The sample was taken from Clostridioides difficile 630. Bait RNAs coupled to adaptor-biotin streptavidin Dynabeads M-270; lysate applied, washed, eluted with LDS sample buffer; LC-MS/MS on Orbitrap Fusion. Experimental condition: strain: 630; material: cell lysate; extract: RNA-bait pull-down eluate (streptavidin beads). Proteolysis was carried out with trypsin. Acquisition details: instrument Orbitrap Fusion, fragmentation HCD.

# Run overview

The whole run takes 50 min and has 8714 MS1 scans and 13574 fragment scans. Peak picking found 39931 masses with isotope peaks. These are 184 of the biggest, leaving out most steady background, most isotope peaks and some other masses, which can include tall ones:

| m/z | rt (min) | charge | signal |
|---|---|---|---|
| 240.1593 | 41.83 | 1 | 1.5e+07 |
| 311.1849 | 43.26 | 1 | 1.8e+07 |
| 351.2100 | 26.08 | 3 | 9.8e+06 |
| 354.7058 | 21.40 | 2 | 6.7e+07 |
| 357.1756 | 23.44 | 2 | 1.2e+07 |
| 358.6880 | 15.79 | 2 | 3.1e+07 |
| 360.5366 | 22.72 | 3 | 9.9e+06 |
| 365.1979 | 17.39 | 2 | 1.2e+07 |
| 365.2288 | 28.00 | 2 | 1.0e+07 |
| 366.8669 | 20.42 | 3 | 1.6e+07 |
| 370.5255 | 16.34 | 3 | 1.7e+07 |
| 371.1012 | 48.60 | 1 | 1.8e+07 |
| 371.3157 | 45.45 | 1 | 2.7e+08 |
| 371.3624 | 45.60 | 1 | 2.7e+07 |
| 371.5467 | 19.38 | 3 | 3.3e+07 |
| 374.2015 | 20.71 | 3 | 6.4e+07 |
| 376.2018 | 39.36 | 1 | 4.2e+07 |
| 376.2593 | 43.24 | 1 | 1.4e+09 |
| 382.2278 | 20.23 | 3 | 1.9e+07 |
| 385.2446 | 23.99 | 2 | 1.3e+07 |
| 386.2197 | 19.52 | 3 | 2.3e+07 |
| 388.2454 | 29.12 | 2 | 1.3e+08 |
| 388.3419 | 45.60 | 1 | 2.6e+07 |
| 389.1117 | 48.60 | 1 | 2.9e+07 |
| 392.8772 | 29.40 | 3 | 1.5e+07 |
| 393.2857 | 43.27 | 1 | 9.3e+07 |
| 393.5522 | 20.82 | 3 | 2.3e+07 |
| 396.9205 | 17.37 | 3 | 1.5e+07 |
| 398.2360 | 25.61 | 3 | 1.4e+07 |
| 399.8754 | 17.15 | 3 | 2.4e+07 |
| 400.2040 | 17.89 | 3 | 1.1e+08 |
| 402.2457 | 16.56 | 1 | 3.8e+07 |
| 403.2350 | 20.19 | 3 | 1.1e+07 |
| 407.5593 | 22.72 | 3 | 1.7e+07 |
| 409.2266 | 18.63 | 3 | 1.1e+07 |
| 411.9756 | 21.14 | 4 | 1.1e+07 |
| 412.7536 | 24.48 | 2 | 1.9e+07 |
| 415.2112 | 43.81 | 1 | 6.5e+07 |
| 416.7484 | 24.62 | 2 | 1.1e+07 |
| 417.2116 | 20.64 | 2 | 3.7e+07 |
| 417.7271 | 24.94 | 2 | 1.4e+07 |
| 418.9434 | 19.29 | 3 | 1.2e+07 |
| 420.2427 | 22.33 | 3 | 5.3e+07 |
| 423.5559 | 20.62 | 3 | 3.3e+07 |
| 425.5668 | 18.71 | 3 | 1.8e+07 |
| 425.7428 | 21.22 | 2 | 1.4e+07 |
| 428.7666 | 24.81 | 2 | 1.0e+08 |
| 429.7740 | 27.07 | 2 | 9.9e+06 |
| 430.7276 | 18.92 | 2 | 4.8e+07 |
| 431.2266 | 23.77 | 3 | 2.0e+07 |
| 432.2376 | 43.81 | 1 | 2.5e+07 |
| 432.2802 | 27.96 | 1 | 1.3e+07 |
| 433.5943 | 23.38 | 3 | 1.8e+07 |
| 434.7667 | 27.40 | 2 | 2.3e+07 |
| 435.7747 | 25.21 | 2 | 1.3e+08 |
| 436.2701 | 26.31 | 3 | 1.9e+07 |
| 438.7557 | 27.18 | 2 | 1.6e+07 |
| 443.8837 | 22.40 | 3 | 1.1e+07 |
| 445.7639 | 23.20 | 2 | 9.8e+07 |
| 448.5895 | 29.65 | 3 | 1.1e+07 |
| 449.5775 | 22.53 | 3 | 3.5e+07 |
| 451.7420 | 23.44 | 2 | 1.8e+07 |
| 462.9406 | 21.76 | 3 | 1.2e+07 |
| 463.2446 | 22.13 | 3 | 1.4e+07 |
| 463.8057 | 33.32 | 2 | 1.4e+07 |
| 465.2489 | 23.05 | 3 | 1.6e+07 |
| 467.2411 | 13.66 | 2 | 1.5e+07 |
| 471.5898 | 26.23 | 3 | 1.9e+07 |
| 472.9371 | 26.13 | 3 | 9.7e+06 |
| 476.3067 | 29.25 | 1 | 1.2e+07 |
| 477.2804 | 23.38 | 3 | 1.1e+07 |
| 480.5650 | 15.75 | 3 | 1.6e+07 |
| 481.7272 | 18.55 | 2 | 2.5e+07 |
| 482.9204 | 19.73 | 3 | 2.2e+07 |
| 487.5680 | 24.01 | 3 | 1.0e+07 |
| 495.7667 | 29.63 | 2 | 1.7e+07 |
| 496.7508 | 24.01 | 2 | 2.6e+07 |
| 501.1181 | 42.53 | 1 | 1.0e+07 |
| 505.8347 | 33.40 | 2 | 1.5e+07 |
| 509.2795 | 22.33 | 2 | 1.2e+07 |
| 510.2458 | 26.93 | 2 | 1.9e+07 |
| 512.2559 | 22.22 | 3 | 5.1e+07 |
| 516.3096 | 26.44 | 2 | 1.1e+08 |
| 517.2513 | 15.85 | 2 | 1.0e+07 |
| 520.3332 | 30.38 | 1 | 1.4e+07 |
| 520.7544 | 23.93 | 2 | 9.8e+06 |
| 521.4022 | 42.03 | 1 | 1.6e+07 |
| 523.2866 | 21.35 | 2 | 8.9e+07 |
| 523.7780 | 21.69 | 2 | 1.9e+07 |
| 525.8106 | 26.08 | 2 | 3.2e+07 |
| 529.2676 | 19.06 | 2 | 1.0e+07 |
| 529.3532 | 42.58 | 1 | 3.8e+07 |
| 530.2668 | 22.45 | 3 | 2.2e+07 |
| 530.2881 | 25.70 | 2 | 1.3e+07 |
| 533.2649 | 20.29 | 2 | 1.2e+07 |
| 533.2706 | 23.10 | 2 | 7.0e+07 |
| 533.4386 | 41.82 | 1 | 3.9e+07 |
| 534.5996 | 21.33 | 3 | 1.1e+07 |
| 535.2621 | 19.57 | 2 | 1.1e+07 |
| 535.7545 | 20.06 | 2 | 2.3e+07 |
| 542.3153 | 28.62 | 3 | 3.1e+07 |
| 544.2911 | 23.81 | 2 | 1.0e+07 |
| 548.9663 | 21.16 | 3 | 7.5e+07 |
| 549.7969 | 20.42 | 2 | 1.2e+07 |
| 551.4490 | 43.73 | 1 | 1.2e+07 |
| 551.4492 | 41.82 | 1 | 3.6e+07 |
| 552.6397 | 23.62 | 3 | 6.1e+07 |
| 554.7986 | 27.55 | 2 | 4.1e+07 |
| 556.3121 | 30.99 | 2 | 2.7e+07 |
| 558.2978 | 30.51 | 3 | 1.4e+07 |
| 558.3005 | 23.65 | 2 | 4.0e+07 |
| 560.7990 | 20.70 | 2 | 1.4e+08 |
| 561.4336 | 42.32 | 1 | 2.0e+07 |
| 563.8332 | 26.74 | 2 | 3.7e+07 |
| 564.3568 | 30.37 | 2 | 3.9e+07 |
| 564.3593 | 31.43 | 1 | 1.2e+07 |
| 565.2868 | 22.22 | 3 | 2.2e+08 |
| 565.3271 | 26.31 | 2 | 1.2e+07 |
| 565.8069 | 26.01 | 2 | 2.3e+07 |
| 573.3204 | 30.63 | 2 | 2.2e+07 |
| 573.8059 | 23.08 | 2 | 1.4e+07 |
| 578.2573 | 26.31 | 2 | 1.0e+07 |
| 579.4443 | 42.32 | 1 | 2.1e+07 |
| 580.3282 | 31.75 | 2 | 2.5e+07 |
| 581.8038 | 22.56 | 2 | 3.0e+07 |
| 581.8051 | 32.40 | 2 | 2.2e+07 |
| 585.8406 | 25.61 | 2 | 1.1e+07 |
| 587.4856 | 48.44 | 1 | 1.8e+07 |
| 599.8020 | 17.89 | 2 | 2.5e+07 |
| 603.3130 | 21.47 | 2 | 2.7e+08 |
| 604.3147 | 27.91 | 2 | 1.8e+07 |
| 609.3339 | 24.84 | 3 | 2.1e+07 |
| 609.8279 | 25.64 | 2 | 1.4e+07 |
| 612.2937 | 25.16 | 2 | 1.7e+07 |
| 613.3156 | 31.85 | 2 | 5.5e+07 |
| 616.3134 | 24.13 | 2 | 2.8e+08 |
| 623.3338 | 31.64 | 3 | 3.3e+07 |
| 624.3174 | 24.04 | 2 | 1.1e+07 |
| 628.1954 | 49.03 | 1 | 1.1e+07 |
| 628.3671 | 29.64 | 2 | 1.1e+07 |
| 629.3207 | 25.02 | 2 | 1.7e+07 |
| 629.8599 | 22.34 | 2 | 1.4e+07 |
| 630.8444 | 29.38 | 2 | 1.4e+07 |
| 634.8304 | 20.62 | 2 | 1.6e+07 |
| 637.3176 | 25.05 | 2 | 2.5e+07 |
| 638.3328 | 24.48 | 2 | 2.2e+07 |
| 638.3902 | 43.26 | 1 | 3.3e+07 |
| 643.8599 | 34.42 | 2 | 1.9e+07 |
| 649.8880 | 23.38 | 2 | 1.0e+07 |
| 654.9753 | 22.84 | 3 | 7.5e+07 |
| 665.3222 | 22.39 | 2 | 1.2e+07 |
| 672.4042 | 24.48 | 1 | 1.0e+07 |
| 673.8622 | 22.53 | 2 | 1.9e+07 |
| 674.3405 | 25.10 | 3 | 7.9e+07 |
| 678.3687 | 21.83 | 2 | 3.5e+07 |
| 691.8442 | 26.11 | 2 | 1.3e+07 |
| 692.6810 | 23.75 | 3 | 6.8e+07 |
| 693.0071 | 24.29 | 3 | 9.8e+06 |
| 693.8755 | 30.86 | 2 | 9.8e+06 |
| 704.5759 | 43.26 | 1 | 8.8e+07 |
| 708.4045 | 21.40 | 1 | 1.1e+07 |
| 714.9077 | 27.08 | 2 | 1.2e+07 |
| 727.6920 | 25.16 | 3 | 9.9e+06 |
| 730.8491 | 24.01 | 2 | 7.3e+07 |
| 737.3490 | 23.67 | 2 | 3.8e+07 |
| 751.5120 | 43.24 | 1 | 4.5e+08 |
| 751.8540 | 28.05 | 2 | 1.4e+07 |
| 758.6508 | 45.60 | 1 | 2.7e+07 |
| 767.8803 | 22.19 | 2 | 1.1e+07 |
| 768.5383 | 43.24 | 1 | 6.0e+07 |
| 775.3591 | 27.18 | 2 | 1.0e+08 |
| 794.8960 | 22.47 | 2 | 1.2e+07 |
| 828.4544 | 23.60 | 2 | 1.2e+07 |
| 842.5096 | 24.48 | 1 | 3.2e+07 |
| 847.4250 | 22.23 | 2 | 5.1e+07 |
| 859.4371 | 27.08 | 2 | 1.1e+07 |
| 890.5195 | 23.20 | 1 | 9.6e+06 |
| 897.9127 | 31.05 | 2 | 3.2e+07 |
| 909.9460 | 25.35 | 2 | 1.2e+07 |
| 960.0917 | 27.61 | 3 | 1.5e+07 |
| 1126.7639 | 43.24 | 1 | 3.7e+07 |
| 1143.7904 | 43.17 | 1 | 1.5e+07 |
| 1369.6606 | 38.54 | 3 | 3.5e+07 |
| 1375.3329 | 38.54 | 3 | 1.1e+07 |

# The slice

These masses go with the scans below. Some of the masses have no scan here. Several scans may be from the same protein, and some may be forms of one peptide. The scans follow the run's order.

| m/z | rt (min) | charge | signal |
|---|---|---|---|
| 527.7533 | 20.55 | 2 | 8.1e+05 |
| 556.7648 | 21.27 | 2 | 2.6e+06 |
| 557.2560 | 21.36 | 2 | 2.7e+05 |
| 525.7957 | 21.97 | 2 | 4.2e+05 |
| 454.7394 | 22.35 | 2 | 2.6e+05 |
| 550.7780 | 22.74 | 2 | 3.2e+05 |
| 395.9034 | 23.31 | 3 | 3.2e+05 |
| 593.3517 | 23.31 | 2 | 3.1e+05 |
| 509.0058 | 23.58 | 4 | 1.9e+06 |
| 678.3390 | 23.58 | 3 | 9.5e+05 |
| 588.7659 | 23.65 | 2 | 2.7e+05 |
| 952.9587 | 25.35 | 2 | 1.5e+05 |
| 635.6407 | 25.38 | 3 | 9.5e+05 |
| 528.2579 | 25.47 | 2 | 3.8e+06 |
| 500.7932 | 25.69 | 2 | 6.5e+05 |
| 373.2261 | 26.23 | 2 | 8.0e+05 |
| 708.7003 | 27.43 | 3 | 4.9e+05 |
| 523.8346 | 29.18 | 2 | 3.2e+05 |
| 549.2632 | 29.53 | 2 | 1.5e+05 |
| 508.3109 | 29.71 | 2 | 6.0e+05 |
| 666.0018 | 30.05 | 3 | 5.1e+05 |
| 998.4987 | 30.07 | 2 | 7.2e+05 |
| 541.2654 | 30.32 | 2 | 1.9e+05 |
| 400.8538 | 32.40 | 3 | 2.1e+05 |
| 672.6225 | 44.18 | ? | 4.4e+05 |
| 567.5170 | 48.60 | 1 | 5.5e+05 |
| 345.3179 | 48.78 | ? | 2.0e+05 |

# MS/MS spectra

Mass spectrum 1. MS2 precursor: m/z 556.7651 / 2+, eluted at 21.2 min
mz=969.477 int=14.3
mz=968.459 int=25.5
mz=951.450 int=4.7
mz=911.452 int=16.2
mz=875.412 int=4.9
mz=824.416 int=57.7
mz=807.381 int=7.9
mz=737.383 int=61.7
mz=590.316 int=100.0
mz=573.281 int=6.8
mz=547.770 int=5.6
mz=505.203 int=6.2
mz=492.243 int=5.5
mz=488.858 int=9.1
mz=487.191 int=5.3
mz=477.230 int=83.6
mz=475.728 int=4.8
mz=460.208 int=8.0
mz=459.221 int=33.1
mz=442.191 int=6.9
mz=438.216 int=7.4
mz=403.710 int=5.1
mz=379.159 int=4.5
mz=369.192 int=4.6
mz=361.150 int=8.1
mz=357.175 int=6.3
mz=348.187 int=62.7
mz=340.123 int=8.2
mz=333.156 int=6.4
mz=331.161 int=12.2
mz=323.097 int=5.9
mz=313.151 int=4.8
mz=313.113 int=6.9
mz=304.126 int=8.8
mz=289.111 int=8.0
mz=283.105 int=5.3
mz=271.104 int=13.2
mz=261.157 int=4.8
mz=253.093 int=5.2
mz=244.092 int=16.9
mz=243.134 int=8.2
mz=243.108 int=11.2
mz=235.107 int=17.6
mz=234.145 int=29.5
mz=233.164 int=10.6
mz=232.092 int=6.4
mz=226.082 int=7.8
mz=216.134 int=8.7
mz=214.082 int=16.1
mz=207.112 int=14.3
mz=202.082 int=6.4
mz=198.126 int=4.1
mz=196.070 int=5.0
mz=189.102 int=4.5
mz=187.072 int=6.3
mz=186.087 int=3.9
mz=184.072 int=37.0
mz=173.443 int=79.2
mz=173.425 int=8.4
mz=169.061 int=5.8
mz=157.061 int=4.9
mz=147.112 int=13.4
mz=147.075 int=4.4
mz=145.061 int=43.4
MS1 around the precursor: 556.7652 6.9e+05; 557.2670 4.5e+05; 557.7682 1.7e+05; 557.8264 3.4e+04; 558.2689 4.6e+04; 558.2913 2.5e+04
Fragment annotation: 147.11 y1; 234.15 y2; 348.19 y3; 477.23 y4; 590.32 y5; 737.38 y6; 369.19 y6²⁺; 824.42 y7; 911.45 y8; 968.46 y9; 145.06 b2; 202.08 b3; 289.11 b4; 216.13 y2-H2O; 331.16 y3-NH3; 459.22 y4-H2O; 460.21 y4-NH3; 573.28 y5-NH3; 807.38 y7-NH3; 403.71 y7-H2O²⁺; 951.45 y9-NH3; 475.73 y9-H2O²⁺; 184.07 b3-H2O; 271.10 b4-H2O; 505.20 b6-H2O; 207.11 internal SF-CO; 214.08 internal SGS-H2O; 226.08 internal EN-H2O; 232.09 internal SGS; 233.16 internal FI-CO; 235.11 internal SF; 243.13 internal IE; 244.09 internal EN; 261.16 internal FI; 357.18 internal IEN; 379.16 internal GSSF
Peptide candidates:
1) GSGSSFIENSK, probability 99%
Source protein: L-lactate oxidase (CD630_12630, Q18BC8)

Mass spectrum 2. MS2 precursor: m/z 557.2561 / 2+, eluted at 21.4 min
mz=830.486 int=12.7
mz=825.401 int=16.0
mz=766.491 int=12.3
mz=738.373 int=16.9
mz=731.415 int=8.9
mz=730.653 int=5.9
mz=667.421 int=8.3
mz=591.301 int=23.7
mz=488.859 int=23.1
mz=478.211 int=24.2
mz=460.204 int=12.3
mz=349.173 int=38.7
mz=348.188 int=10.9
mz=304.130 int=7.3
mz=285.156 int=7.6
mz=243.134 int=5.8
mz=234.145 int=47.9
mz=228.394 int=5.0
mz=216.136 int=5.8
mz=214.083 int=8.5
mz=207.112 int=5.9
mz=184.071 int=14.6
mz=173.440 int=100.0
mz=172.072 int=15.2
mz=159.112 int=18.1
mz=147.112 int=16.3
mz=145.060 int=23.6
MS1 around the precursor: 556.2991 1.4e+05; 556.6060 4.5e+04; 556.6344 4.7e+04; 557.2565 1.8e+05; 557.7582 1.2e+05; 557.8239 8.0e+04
Against scan 1, the neutral mass is about 0.98 Da heavier. Shared peaks include scan 1's b2, y1 and y2. Shifted by that mass: scan 1's y3 to 349.17, y4 to 478.21, y5 to 591.30, y6 to 738.37, y7 to 825.40.
Fragment annotation: 147.11 y1; 234.15 y2; 349.17 y3; 478.21 y4; 591.30 y5; 738.37 y6; 825.40 y7; 145.06 b2; 216.14 y2-H2O; 460.20 y4-H2O; 184.07 b3-H2O; 243.13 internal IE
Peptide candidates:
1) GSGSSFIEN[Deamidated]SK, probability 98%
Source protein: L-lactate oxidase (CD630_12630, Q18BC8)

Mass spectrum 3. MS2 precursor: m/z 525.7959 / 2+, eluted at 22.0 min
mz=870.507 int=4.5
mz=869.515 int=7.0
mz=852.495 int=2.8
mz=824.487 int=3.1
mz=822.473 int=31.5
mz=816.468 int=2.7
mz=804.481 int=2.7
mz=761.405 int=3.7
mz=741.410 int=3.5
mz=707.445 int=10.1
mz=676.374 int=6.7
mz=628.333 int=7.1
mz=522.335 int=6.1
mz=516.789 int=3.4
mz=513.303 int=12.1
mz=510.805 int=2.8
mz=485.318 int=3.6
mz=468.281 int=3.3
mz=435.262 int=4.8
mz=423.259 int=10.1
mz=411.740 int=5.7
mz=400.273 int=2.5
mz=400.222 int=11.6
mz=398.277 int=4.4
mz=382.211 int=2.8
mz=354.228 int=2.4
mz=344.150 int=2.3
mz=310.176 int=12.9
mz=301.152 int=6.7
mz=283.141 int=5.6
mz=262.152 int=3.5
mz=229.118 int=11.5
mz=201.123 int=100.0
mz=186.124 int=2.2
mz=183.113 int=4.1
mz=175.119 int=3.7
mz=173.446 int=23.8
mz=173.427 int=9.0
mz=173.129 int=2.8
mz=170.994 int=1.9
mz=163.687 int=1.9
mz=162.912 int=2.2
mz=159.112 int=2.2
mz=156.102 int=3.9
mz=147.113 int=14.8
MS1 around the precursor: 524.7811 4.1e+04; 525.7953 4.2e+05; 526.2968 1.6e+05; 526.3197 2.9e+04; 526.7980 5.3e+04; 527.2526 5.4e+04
Fragment annotation: 147.11 y1; 310.18 y2; 423.26 y3; 522.34 y4; 707.45 y6; 354.23 y6²⁺; 822.47 y7; 411.74 y7²⁺; 468.28 y8²⁺; 229.12 b2; 344.15 b3; 628.33 b6; 741.41 b7; 201.12 a2; 516.79 precursor-H2O²⁺; 186.12 internal GK; 301.15 internal DGK; 398.28 internal GKVI; 400.22 internal DGKV
Peptide candidates:
1) DIDGKVIYK, probability 99%
Source protein: L-lactate oxidase (CD630_12630, Q18BC8)

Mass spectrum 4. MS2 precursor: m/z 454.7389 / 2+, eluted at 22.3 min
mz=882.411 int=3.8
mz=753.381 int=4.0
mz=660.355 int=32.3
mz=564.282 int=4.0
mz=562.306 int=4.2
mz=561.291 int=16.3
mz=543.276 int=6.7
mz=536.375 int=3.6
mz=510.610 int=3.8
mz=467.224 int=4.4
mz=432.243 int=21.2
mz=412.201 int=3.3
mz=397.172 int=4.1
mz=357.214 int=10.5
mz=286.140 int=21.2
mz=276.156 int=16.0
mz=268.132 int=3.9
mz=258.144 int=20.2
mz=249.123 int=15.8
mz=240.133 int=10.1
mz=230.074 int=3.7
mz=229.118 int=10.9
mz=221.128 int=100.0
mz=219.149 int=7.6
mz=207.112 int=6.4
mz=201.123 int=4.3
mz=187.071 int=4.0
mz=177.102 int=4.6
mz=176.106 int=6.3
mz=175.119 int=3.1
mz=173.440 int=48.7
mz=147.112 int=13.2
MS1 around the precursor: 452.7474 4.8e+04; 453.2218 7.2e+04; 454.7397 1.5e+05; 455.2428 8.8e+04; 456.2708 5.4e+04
Fragment annotation: 147.11 y1; 276.16 y2; 432.24 y4; 561.29 y5; 660.36 y6; 249.12 b2; 258.14 y2-H2O; 357.21 y3-H2O; 543.28 y5-H2O; 221.13 a2; 187.07 internal EG; 201.12 internal VE-CO; 229.12 internal VE; 286.14 internal VEG
Peptide candidates:
1) TFVEGVEK, probability 90%
Source protein: Oxidoreductase, Fe-S subunit (CD630_14140, Q18BT3)

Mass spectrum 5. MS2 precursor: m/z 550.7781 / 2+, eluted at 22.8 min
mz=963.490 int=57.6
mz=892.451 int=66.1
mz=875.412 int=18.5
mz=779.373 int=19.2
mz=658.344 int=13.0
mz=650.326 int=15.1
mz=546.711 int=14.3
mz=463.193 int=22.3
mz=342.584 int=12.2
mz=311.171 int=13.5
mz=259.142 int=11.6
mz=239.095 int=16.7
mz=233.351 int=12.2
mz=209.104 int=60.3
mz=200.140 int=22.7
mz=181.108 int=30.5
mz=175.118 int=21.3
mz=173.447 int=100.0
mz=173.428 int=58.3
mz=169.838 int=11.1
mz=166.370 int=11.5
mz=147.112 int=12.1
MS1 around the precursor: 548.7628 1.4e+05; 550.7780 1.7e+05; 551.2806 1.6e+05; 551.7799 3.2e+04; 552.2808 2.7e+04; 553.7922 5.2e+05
Fragment annotation: 147.11 y1; 650.33 y5; 779.37 y6; 892.45 y7; 963.49 y8; 209.10 b2; 875.41 y7-NH3; 181.11 a2
Peptide candidates:
1) HALEDM[Oxidation]QIK, probability 90%
Source protein: DNA 3'-5' helicase (CD630_10380, Q18AN6)

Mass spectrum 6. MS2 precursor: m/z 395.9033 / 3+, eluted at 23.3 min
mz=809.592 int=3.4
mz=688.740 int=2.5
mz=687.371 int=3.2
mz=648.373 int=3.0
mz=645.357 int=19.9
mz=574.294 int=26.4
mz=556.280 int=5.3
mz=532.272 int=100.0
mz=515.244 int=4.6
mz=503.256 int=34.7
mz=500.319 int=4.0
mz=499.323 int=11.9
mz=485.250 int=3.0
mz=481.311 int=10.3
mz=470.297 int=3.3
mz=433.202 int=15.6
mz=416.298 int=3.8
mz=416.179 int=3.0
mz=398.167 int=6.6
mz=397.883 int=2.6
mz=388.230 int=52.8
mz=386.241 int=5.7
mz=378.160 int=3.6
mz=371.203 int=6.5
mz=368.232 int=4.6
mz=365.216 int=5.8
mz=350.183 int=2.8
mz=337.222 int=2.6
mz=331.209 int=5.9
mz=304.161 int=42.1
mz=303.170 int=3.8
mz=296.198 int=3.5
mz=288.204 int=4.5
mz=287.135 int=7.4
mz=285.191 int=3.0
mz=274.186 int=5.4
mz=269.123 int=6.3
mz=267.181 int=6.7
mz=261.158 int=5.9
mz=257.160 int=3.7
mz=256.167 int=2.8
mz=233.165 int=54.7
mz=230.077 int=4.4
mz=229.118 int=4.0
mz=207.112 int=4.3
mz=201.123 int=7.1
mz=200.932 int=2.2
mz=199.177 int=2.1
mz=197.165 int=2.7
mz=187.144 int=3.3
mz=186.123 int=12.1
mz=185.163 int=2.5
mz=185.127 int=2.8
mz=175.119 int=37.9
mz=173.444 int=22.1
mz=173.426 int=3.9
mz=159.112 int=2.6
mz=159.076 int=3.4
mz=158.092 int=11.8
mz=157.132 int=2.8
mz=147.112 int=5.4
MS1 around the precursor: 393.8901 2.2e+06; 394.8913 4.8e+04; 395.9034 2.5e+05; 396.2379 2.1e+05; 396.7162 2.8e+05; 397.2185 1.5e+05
Fragment annotation: 175.12 y1; 274.19 y2; 331.21 y3; 388.23 y4; 503.26 y5; 574.29 y6; 687.37 y7; 186.12 b2; 285.19 b3; 386.24 b4; 499.32 b5; 158.09 y1-NH3; 257.16 y2-NH3; 371.20 y4-NH3; 485.25 y5-H2O; 556.28 y6-H2O; 267.18 b3-H2O; 368.23 b4-H2O; 481.31 b5-H2O; 230.08 internal DGG
Peptide candidates:
1) GKVTILADGGVR, probability 99%
Source protein: L-lactate oxidase (CD630_12630, Q18BC8)

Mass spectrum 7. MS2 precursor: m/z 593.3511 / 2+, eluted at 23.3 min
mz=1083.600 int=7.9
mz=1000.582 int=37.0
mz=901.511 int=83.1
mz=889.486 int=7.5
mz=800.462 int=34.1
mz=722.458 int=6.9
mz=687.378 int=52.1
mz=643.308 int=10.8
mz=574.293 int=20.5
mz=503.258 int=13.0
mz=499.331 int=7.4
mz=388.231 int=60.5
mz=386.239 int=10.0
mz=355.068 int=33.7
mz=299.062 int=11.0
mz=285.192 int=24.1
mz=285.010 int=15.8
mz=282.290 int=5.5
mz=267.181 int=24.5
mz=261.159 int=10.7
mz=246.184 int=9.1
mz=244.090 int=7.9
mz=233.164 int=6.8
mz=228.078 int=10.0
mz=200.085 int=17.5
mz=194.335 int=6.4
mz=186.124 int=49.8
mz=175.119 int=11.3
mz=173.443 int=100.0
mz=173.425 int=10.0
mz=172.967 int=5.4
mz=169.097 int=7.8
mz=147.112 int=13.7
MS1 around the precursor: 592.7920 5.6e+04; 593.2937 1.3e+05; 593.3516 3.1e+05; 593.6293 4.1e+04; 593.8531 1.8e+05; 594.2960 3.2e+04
Same neutral mass as scan 6, in a different charge state and at about the same time. Recurring here: that scan's b3, b4, b5, y1, y4, y5, y6 and y7.
Fragment annotation: 175.12 y1; 388.23 y4; 503.26 y5; 574.29 y6; 687.38 y7; 800.46 y8; 901.51 y9; 1000.58 y10; 186.12 b2; 285.19 b3; 386.24 b4; 499.33 b5; 169.10 b2-NH3; 267.18 b3-H2O
Peptide candidates:
1) GKVTILADGGVR, probability 99%
Source protein: L-lactate oxidase (CD630_12630, Q18BC8)

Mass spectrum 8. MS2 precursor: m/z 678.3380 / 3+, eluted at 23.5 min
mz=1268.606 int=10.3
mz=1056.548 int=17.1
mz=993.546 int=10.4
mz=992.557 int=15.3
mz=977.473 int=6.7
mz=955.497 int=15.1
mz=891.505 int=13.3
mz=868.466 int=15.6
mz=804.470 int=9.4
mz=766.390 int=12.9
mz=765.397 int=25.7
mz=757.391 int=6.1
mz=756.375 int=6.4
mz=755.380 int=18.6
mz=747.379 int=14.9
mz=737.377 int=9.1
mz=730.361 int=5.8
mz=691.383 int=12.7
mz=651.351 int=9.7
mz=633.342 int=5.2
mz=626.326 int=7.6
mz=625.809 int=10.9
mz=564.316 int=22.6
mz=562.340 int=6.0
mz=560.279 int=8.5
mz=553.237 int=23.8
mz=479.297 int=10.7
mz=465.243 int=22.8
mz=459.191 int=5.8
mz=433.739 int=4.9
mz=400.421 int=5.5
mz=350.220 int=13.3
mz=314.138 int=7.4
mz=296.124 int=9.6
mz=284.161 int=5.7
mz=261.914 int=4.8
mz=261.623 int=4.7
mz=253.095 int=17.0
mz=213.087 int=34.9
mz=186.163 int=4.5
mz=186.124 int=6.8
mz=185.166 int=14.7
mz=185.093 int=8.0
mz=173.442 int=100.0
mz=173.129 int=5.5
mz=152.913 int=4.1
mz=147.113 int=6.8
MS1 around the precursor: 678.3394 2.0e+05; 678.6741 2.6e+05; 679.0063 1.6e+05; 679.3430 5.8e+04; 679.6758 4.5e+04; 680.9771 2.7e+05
Fragment annotation: 147.11 y1; 479.30 y4; 626.33 y5; 755.38 y6; 868.47 y7; 955.50 y8; 1056.55 y9; 1268.61 y11; 350.22 b3; 465.24 b4; 564.32 b5; 651.35 b6; 765.40 b7; 977.47 b9; 562.34 y5-CH4SO; 691.38 y6-CH4SO; 737.38 y6-H2O; 804.47 y7-CH4SO; 625.81 y11-H2O²⁺; 633.34 b6-H2O; 747.38 b7-H2O; 185.17 a2; 185.09 internal PD-CO; 186.12 internal GK; 213.09 internal PD; 253.10 internal HD; 296.12 internal PDT-H2O; 314.14 internal PDT
Peptide candidates:
1) VIHDVSNPDTSIEM[Oxidation]FGKK, probability 99%
Source protein: L-lactate oxidase (CD630_12630, Q18BC8)

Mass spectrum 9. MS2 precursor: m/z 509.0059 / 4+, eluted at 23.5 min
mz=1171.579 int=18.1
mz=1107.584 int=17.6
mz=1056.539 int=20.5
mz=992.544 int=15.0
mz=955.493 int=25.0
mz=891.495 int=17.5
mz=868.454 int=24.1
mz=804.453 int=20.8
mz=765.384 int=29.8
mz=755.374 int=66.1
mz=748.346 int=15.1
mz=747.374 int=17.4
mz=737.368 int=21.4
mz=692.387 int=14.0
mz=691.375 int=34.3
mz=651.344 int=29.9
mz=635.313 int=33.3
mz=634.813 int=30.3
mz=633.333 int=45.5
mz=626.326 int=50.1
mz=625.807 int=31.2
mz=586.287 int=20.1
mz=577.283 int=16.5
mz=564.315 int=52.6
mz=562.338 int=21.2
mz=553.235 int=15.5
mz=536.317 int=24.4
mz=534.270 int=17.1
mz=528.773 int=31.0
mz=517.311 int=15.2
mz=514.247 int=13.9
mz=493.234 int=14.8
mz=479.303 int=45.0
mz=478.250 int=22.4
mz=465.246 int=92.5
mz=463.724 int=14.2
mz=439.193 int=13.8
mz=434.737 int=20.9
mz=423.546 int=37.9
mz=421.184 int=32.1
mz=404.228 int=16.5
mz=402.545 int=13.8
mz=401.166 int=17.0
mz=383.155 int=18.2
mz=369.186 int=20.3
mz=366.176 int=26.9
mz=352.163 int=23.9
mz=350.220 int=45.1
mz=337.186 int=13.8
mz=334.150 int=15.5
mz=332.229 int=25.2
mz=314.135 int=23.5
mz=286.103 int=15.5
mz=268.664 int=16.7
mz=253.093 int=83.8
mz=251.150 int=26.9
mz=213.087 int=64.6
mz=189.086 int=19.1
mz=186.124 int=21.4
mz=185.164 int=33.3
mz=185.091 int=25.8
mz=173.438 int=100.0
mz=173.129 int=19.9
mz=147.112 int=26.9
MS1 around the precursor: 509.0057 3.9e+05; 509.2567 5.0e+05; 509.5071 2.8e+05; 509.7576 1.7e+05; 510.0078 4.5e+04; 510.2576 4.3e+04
The same neutral mass as scan 8, at another charge and at about the same time. The peaks in common include that scan's b7, y1, y4, y5, y6, y7, y8 and y9.
Fragment annotation: 147.11 y1; 332.23 y3; 479.30 y4; 626.33 y5; 755.37 y6; 868.45 y7; 434.74 y7²⁺; 955.49 y8; 478.25 y8²⁺; 1056.54 y9; 528.77 y9²⁺; 1171.58 y10; 586.29 y10²⁺; 634.81 y11²⁺; 423.55 y11³⁺; 350.22 b3; 465.25 b4; 564.32 b5; 651.34 b6; 765.38 b7; 562.34 y5-CH4SO; 691.38 y6-CH4SO; 737.37 y6-H2O; 369.19 y6-H2O²⁺; 891.50 y8-CH4SO; 992.54 y9-CH4SO; 577.28 y10-H2O²⁺; 625.81 y11-H2O²⁺; 633.33 b6-H2O; 747.37 b7-H2O; 185.16 a2; 536.32 a5; 185.09 internal PD-CO; 186.12 internal GK; 189.09 internal TS; 213.09 internal PD; 251.15 internal IH; 253.09 internal HD; 314.14 internal PDT; 352.16 internal HDV; 366.18 internal IHD; 401.17 internal PDTS; 439.19 internal HDVS; 514.25 internal PDTSI; 635.31 y11²⁺ M+1
Peptide candidates:
1) VIHDVSNPDTSIEM[Oxidation]FGKK, probability 99%
Source protein: L-lactate oxidase (CD630_12630, Q18BC8)

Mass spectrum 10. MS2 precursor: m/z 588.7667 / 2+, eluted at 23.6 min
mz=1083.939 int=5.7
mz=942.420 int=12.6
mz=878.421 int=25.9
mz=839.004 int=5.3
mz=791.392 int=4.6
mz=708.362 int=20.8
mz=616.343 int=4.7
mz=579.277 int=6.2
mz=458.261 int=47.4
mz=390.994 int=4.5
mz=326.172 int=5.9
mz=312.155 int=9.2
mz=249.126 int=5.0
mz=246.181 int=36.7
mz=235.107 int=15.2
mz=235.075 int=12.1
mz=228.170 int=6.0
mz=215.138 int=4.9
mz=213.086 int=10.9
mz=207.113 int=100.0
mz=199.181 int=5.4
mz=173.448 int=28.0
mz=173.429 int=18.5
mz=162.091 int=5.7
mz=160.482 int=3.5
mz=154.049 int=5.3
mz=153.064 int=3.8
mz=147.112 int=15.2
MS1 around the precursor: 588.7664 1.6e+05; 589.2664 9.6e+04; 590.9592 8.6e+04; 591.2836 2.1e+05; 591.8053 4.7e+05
Fragment annotation: 147.11 y1; 246.18 y2; 458.26 y4; 708.36 y6; 942.42 y8; 235.11 b2; 228.17 y2-H2O; 791.39 y7-CH4SO; 878.42 y8-CH4SO; 207.11 a2; 213.09 internal PD; 235.08 internal SM[Oxidation]; 312.16 internal PDV
Peptide candidates:
1) SFSM[Oxidation]SYPDVK, probability 99%
Source protein: Transcriptional regulator, LysR family (CD630_10790, Q18AT1)

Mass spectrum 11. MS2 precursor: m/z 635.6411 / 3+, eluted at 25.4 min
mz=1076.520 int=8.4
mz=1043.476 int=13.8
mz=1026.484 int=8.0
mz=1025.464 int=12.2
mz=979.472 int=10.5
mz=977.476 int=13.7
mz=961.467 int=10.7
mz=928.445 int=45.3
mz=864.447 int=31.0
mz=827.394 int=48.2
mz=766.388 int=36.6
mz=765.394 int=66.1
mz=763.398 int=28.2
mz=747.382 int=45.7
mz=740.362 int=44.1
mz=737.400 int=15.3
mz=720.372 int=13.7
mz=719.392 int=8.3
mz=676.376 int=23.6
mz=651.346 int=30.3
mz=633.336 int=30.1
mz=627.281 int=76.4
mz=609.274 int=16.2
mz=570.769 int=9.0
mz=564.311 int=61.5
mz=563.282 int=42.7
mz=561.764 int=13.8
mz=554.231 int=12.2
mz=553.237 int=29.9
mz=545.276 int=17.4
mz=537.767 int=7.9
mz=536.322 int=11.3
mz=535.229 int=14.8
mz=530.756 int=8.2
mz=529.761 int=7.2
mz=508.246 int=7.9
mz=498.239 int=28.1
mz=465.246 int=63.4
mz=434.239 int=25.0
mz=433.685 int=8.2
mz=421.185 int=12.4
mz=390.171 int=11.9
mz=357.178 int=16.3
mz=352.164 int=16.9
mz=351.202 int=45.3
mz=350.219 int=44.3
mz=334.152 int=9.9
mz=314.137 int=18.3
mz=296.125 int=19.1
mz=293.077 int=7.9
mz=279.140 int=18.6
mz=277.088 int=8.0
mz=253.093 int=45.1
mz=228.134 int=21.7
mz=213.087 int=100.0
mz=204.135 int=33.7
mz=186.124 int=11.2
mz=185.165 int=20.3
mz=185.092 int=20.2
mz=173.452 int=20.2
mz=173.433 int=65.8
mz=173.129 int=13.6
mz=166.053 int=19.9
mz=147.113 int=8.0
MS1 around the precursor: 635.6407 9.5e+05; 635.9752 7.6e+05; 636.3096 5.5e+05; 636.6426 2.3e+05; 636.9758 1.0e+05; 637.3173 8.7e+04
Relative to scan 8, this peptide measures about 128.09 Da lighter. The peaks in common include that scan's b3, b4, b5, b6, b7, b9 and y1. Shifted by that mass: that scan's y4 to 351.20 (y3 here), y5 to 498.24 (y4 here), y6 to 627.28 (y5 here), y7 to 740.36 (y6 here), y8 to 827.39 (y7 here).
Fragment annotation: 147.11 y1; 204.14 y2; 351.20 y3; 498.24 y4; 627.28 y5; 740.36 y6; 827.39 y7; 928.45 y8; 1043.48 y9; 570.77 y10²⁺; 350.22 b3; 465.25 b4; 564.31 b5; 651.35 b6; 765.39 b7; 977.48 b9; 186.12 y2-H2O; 434.24 y4-CH4SO; 563.28 y5-CH4SO; 609.27 y5-H2O; 763.40 y7-CH4SO; 864.45 y8-CH4SO; 979.47 y9-CH4SO; 1025.46 y9-H2O; 1076.52 y10-CH4SO; 561.76 y10-H2O²⁺; 633.34 b6-H2O; 747.38 b7-H2O; 530.76 b10-H2O²⁺; 185.17 a2; 536.32 a5; 737.40 a7; 185.09 internal PD-CO; 213.09 internal PD; 253.09 internal HD; 277.09 internal EM[Oxidation]; 296.13 internal PDT-H2O; 314.14 internal PDT; 352.16 internal HDV; 390.17 internal IEM[Oxidation]
Peptide candidates:
1) VIHDVSNPDTSIEM[Oxidation]FGK, probability 99%
Source protein: L-lactate oxidase (CD630_12630, Q18BC8)

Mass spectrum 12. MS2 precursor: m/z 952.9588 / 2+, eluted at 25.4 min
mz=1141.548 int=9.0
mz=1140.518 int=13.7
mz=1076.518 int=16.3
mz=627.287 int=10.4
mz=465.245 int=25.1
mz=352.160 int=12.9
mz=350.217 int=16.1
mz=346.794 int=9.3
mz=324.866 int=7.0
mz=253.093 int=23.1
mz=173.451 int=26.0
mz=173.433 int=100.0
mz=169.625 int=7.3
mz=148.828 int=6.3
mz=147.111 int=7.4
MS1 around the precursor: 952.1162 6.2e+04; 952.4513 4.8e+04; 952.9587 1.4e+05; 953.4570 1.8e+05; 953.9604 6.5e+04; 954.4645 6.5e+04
The same neutral mass as scan 11, at another charge and at about the same time. Recurring here: scan 11's b3, b4, y1 and y5.
Fragment annotation: 147.11 y1; 627.29 y5; 1140.52 y10; 350.22 b3; 465.25 b4; 1076.52 y10-CH4SO; 352.16 internal HDV
Peptide candidates:
1) VIHDVSNPDTSIEM[Oxidation]FGK, probability 90%
Source protein: L-lactate oxidase (CD630_12630, Q18BC8)

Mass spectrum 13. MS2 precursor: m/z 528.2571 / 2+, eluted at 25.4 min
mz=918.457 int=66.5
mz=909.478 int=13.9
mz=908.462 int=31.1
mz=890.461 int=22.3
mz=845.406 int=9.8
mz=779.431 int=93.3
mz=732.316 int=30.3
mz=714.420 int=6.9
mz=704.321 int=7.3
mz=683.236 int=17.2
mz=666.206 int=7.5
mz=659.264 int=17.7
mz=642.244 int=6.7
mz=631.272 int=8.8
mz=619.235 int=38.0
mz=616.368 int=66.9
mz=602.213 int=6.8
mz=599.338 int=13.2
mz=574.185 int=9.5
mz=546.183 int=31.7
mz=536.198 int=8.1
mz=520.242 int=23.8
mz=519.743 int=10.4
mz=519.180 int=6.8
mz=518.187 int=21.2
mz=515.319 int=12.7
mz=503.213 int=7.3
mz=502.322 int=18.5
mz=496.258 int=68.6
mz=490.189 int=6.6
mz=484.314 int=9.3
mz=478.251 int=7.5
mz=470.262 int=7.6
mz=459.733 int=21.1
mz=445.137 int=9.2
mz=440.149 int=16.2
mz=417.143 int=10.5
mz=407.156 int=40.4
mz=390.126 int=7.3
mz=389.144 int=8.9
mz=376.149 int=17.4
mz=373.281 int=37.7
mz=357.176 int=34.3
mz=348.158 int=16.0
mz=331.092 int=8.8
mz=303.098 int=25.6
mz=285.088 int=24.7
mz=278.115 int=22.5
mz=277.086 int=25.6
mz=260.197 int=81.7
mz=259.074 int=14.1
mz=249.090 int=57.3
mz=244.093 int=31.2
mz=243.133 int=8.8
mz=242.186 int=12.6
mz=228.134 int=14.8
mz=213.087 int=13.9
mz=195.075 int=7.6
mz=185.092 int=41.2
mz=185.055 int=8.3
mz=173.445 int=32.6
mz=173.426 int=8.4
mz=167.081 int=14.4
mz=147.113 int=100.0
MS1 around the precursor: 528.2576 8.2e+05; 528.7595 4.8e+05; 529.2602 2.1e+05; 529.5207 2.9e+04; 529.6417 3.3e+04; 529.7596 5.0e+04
Fragment annotation: 147.11 y1; 260.20 y2; 373.28 y3; 502.32 y4; 616.37 y5; 779.43 y6; 277.09 b2; 440.15 b3; 683.24 b5; 242.19 y2-H2O; 484.31 y4-H2O; 599.34 y5-NH3; 890.46 y7-H2O; 213.09 b2-CH4SO; 259.07 b2-H2O; 376.15 b3-CH4SO; 619.24 b5-CH4SO; 666.21 b5-NH3; 732.32 b6-CH4SO; 845.41 b7-CH4SO; 249.09 a2; 496.26 precursor-CH4SO²⁺; 519.74 precursor-NH3²⁺; 243.13 internal EL; 244.09 internal NE; 278.12 internal YN; 357.18 internal NEL; 389.14 internal EYN-H2O; 407.16 internal EYN; 470.26 internal NELL; 520.24 internal YNEL; 536.20 internal EYNE
Peptide candidates:
1) M[Oxidation]EYNELLK, probability 99%
Source protein: L-lactate oxidase (CD630_12630, Q18BC8)

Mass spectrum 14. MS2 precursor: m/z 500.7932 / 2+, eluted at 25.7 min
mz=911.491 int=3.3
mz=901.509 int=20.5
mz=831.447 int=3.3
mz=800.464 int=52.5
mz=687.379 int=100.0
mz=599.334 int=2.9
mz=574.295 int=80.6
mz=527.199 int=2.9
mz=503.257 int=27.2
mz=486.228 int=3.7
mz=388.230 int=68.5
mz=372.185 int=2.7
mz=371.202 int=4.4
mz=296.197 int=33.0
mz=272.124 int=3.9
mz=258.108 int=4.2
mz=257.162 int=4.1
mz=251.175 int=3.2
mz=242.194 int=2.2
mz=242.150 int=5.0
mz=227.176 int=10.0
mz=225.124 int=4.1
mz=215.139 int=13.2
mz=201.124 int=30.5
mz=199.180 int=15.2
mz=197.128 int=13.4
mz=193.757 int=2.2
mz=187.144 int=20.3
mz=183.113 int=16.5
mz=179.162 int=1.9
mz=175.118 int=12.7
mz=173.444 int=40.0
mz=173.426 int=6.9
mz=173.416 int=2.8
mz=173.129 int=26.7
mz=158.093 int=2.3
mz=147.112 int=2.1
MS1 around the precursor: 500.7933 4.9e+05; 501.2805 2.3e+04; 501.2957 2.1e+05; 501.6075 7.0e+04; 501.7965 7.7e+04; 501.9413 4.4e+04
Compared with scan 7, this peptide measures about 185.12 Da lighter. Shared peaks include scan 7's y1, y4, y5, y6, y7, y8 and y9. Shifted by that mass: that scan's b4 to 201.12 (b2 here).
Fragment annotation: 175.12 y1; 388.23 y4; 503.26 y5; 574.30 y6; 687.38 y7; 800.46 y8; 901.51 y9; 201.12 b2; 158.09 y1-NH3; 257.16 y2-NH3; 371.20 y4-NH3; 486.23 y5-NH3; 183.11 b2-H2O; 296.20 b3-H2O; 173.13 a2; 187.14 internal TI-CO; 197.13 internal TI-H2O; 199.18 internal IL-CO; 215.14 internal TI; 227.18 internal IL
Peptide candidates:
1) VTILADGGVR, probability 99%
Source protein: L-lactate oxidase (CD630_12630, Q18BC8)

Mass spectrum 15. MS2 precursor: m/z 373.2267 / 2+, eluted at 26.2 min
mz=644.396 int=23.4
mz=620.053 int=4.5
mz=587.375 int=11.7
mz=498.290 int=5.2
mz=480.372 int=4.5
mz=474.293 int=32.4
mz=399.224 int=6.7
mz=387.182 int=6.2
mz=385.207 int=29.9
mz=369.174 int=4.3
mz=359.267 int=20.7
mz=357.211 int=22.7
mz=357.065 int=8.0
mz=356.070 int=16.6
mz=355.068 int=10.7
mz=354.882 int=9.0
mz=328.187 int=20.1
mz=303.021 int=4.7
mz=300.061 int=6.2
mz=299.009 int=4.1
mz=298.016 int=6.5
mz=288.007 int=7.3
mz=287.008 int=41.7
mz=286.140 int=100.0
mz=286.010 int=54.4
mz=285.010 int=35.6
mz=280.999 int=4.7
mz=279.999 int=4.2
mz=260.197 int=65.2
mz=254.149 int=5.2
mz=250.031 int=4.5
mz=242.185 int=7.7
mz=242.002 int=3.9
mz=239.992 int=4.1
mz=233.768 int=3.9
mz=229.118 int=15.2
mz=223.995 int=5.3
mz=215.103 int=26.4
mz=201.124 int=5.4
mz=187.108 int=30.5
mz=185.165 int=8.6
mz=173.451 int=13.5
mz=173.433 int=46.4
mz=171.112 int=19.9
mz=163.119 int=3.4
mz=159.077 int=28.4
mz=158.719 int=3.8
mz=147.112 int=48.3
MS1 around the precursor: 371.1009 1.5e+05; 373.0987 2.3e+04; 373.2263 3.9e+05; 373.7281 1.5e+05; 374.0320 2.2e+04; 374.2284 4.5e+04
Fragment annotation: 147.11 y1; 260.20 y2; 359.27 y3; 474.29 y4; 587.38 y5; 644.40 y6; 159.08 b2; 387.18 b4; 242.19 y2-H2O; 254.15 b3-H2O; 369.17 b4-H2O; 286.14 internal GLD; 328.19 internal LDV; 385.21 internal GLDV
Peptide candidates:
1) TGLDVLK, probability 99%
Source protein: L-lactate oxidase (CD630_12630, Q18BC8)

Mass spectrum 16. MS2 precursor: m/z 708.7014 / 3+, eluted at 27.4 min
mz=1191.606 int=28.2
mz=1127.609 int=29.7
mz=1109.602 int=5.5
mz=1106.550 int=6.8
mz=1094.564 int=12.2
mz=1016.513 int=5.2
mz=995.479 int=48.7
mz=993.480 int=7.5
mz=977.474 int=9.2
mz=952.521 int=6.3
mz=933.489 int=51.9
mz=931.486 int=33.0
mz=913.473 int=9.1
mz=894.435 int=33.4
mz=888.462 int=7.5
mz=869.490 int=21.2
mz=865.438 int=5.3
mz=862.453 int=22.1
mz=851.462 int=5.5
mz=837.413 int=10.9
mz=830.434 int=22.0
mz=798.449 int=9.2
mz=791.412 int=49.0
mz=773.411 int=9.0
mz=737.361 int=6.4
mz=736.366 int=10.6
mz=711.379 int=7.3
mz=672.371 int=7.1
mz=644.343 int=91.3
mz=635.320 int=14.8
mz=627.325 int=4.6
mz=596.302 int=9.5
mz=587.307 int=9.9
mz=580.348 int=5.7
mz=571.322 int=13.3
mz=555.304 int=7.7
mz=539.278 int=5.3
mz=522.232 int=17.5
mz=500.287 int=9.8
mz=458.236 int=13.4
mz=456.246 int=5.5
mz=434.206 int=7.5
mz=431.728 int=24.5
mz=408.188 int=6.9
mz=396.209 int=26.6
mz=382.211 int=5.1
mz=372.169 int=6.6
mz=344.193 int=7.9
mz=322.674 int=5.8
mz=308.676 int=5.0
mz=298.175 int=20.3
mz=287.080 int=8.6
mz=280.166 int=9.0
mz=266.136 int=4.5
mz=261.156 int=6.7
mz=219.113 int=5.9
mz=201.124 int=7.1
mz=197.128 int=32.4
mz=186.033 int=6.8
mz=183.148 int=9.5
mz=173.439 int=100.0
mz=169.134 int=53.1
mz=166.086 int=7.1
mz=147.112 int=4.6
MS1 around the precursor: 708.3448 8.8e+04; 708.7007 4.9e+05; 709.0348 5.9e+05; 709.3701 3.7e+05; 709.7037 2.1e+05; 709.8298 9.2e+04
Fragment annotation: 147.11 y1; 261.16 y3; 408.19 y4; 522.23 y5; 635.32 y6; 736.37 y7; 837.41 y8; 894.44 y9; 995.48 y10; 1094.56 y11; 1191.61 y12; 596.30 y12²⁺; 434.21 b4; 266.14 b5²⁺; 644.34 b6; 322.67 b6²⁺; 791.41 b7; 396.21 b7²⁺; 862.45 b8; 431.73 b8²⁺; 933.49 b9; 344.19 y4-CH4SO; 571.32 y6-CH4SO; 672.37 y7-CH4SO; 830.43 y9-CH4SO; 931.49 y10-CH4SO; 977.47 y10-H2O; 1127.61 y12-CH4SO; 587.31 y12-H2O²⁺; 580.35 b6-CH4SO; 627.33 b6-NH3; 773.41 b7-H2O; 798.45 b8-CH4SO; 869.49 b9-CH4SO; 458.24 b9-H2O²⁺; 169.13 internal PV-CO; 197.13 internal PV; 201.12 internal VT; 219.11 internal FA; 280.17 internal PVT-H2O; 298.18 internal PVT; 456.25 internal PVTGT; 500.29 internal PIFAA
Peptide candidates:
1) KM[Oxidation]SAPIFAAPVTGTTLNM[Oxidation]GGK, probability 99%
Source protein: L-lactate oxidase (CD630_12630, Q18BC8)

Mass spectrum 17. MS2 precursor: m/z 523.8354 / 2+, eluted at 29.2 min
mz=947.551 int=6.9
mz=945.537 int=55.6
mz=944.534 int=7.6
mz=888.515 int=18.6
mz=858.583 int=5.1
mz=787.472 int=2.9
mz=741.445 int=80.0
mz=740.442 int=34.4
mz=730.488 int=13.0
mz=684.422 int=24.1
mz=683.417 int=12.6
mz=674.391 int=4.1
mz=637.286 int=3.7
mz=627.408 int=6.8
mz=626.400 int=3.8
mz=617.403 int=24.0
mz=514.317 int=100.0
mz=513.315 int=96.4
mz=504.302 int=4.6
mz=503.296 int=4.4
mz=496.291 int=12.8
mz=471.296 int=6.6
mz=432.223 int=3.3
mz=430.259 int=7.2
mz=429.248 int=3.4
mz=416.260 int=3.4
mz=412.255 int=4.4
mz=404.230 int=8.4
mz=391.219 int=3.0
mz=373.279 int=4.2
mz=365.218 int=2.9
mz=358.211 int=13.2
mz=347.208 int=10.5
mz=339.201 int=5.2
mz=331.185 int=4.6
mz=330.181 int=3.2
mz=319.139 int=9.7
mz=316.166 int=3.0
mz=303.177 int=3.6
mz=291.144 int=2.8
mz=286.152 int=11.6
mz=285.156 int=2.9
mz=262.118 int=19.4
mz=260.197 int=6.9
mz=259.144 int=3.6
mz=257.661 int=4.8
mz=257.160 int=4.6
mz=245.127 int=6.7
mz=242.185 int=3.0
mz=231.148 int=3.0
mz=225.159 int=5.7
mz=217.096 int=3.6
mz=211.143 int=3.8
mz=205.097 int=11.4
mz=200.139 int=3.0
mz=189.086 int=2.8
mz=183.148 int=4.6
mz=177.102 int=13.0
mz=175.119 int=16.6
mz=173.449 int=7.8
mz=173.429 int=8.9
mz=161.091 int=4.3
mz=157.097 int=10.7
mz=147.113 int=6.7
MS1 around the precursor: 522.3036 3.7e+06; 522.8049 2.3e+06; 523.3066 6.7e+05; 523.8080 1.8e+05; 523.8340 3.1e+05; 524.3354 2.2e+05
Fragment annotation: 147.11 y1; 260.20 y2; 373.28 y3; 617.40 y5; 730.49 y6; 858.58 y7; 189.09 b2; 674.39 b6; 787.47 b7; 242.19 y2-H2O; 412.26 b4-H2O; 161.09 a2
Peptide candidates:
1) STKLPFILK, probability 90%
Source protein: L-lactate oxidase (CD630_12630, Q18BC8)
Another precursor seems to contribute: VGFGGIPIQR, charge 2, m/z 522.30; its peaks: 157.10 b2; 175.12 y1; 303.18 y2; 416.26 y3; 513.32 y4; 626.40 y5; 683.42 y6; 740.44 y7; 944.53 y9

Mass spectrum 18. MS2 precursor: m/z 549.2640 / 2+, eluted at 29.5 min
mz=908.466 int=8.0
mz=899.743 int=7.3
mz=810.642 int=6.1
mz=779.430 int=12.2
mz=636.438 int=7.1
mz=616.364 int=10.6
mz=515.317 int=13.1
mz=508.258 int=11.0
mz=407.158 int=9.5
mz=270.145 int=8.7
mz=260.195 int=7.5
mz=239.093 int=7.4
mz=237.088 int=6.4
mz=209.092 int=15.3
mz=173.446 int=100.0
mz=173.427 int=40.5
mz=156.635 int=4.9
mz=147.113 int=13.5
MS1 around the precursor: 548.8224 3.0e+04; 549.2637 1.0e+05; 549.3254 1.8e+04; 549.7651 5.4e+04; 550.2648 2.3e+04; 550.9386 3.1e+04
Against scan 13, the neutral mass is about 42.01 Da heavier. Recurring here: that scan's y1, y2, y5 and y6.
Fragment annotation: 147.11 y1; 260.20 y2; 616.36 y5; 779.43 y6; 908.47 y7
Peptide candidates:
1) [Acetyl]-M[Oxidation]EYNELLK, probability 99%
Source protein: L-lactate oxidase (CD630_12630, Q18BC8)

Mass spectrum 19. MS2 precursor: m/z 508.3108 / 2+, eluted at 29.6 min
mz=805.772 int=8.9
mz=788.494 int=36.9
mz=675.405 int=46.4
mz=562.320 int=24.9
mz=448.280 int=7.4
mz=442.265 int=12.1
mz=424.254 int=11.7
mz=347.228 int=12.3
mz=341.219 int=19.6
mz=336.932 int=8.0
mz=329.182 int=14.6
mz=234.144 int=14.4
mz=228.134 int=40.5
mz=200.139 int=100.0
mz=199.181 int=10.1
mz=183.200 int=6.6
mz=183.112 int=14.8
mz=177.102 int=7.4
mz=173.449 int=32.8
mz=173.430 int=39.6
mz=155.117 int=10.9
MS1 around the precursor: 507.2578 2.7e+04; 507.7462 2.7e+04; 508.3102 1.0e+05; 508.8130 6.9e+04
Fragment annotation: 234.14 y2; 347.23 y3; 448.28 y4; 562.32 y5; 675.41 y6; 788.49 y7; 228.13 b2; 341.22 b3; 200.14 a2; 329.18 internal LNT; 442.27 internal ILNT
Peptide candidates:
1) NLILNTLSK, probability 99%
Source protein: Transcriptional regulator, LysR family (CD630_10790, Q18AT1)

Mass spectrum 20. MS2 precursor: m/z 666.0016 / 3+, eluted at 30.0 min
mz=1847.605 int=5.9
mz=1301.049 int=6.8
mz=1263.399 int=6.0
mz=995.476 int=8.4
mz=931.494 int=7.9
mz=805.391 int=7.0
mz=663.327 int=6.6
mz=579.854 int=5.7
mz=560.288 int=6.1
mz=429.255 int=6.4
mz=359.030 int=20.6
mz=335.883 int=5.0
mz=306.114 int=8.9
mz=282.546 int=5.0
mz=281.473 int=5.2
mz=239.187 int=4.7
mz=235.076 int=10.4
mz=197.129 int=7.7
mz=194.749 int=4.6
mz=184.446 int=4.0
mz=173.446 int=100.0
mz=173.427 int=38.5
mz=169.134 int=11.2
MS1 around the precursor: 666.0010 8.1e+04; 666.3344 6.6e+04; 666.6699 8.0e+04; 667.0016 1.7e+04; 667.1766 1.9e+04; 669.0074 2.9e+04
Against scan 16, this peptide measures about 128.10 Da lighter. Shared peaks include scan 16's y10. Shifted by that mass: that scan's b4 to 306.11 (b3 here), b7 to 663.33 (b6 here), b9 to 805.39 (b8 here).
Fragment annotation: 995.48 y10; 235.08 b2; 306.11 b3; 663.33 b6; 805.39 b8; 931.49 y10-CH4SO
Peptide candidates:
1) M[Oxidation]SAPIFAAPVTGTTLNM[Oxidation]GGK, probability 90%
Source protein: L-lactate oxidase (CD630_12630, Q18BC8)

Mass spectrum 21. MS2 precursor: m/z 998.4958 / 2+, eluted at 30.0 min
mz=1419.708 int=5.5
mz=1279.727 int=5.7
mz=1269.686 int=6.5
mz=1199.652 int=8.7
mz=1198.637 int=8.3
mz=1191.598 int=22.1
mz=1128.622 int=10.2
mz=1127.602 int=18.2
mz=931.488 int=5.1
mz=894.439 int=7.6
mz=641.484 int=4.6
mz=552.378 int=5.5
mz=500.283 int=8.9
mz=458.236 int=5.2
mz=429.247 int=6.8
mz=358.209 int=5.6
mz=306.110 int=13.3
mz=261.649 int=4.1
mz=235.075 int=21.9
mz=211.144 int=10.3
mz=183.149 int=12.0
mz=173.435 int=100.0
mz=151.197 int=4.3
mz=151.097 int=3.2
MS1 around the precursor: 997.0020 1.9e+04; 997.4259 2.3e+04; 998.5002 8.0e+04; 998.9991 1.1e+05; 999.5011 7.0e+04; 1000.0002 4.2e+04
Fragment annotation: 894.44 y9; 1191.60 y12; 235.08 b2; 306.11 b3; 458.24 y5-CH4SO; 931.49 y10-CH4SO; 1127.60 y12-CH4SO; 1198.64 y13-CH4SO; 1269.69 y14-CH4SO; 429.25 internal APIF; 500.28 internal PIFAA
Peptide candidates:
1) M[Oxidation]SAPIFAAPVTGTTLNM[Oxidation]GGK, probability 60%
Source protein: L-lactate oxidase (CD630_12630, Q18BC8), if the peptide is right

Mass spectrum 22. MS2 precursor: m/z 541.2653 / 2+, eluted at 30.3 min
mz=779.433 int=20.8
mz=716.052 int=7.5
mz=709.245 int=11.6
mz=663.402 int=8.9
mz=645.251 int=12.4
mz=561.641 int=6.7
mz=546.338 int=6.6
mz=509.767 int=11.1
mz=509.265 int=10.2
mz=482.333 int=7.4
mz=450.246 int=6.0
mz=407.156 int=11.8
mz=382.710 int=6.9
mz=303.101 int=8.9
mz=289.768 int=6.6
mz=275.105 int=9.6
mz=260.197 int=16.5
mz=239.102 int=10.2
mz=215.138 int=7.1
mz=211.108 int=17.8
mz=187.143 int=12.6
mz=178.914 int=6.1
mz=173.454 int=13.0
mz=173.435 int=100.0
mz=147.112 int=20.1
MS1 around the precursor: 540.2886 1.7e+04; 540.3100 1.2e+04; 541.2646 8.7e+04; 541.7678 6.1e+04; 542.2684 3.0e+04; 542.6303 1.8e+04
Against scan 18, the neutral mass is about 16.00 Da lighter. Shared peaks include scan 18's y1, y2 and y6.
Fragment annotation: 147.11 y1; 260.20 y2; 779.43 y6; 303.10 b2; 709.25 b5; 275.11 a2; 407.16 internal EYN
Peptide candidates:
1) [Acetyl]-MEYNELLK, probability 99%
Source protein: L-lactate oxidase (CD630_12630, Q18BC8)

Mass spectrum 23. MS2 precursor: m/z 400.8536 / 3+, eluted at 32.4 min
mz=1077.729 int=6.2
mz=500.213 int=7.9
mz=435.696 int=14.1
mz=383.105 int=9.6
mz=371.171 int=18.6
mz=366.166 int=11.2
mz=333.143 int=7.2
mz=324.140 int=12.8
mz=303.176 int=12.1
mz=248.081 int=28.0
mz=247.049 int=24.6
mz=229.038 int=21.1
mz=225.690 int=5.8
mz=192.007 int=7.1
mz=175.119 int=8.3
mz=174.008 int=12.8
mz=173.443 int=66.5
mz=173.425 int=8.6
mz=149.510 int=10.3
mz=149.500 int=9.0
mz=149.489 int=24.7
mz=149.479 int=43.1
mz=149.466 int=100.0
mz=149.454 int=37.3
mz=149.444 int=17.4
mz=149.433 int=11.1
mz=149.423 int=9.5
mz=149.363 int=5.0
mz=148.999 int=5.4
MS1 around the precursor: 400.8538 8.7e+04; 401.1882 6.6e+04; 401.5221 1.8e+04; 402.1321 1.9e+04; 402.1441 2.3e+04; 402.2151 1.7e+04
Fragment annotation: no assignments
Peptide candidates: unknown

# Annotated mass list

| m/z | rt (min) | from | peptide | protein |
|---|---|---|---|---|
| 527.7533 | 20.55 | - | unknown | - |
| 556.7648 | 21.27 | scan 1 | GSGSSFIENSK | L-lactate oxidase (Q18BC8) |
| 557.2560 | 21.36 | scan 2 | GSGSSFIEN[Deamidated]SK | L-lactate oxidase (Q18BC8) |
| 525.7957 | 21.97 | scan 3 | DIDGKVIYK | L-lactate oxidase (Q18BC8) |
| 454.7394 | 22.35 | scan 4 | TFVEGVEK | Oxidoreductase, Fe-S subunit (Q18BT3) |
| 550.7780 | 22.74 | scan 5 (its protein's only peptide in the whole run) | HALEDM[Oxidation]QIK | DNA 3'-5' helicase (Q18AN6) (rests on one peptide) |
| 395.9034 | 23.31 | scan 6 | GKVTILADGGVR | L-lactate oxidase (Q18BC8) |
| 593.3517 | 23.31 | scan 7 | GKVTILADGGVR | L-lactate oxidase (Q18BC8) |
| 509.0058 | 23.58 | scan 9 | VIHDVSNPDTSIEM[Oxidation]FGKK | L-lactate oxidase (Q18BC8) |
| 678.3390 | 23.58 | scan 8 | VIHDVSNPDTSIEM[Oxidation]FGKK | L-lactate oxidase (Q18BC8) |
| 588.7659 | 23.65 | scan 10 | SFSM[Oxidation]SYPDVK | Transcriptional regulator, LysR family (Q18AT1) |
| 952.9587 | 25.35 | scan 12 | VIHDVSNPDTSIEM[Oxidation]FGK | L-lactate oxidase (Q18BC8) |
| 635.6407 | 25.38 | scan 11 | VIHDVSNPDTSIEM[Oxidation]FGK | L-lactate oxidase (Q18BC8) |
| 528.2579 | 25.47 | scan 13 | M[Oxidation]EYNELLK | L-lactate oxidase (Q18BC8) |
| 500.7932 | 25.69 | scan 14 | VTILADGGVR | L-lactate oxidase (Q18BC8) |
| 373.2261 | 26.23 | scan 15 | TGLDVLK | L-lactate oxidase (Q18BC8) |
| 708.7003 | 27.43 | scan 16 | KM[Oxidation]SAPIFAAPVTGTTLNM[Oxidation]GGK | L-lactate oxidase (Q18BC8) |
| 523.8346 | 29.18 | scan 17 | STKLPFILK | L-lactate oxidase (Q18BC8) |
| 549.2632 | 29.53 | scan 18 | [Acetyl]-M[Oxidation]EYNELLK | L-lactate oxidase (Q18BC8) |
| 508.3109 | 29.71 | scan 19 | NLILNTLSK | Transcriptional regulator, LysR family (Q18AT1) |
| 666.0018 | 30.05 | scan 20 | M[Oxidation]SAPIFAAPVTGTTLNM[Oxidation]GGK | L-lactate oxidase (Q18BC8) |
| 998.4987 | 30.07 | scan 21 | M[Oxidation]SAPIFAAPVTGTTLNM[Oxidation]GGK (uncertain) | L-lactate oxidase (Q18BC8), if the peptide is right |
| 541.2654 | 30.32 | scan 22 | [Acetyl]-MEYNELLK | L-lactate oxidase (Q18BC8) |
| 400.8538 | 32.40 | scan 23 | unknown | - |
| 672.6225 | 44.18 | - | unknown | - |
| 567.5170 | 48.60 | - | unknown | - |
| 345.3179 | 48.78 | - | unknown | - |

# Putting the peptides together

- Scans 1, 2, 3, 6, 7, 8, 9, 11, 12, 13, 14, 15, 16, 17, 18, 20 and 22: 11 peptides of L-lactate oxidase (CD630_12630, Q18BC8). These scans cover residues 1-8, 40-50, 61-98, 204-212, 260-278 and 330-338 of its 338 residues. Scan 21 may belong here too.
- Scans 10 and 19: 2 peptides of Transcriptional regulator, LysR family (CD630_10790, Q18AT1). These scans cover residues 112-121 and 203-211 of its 301 residues.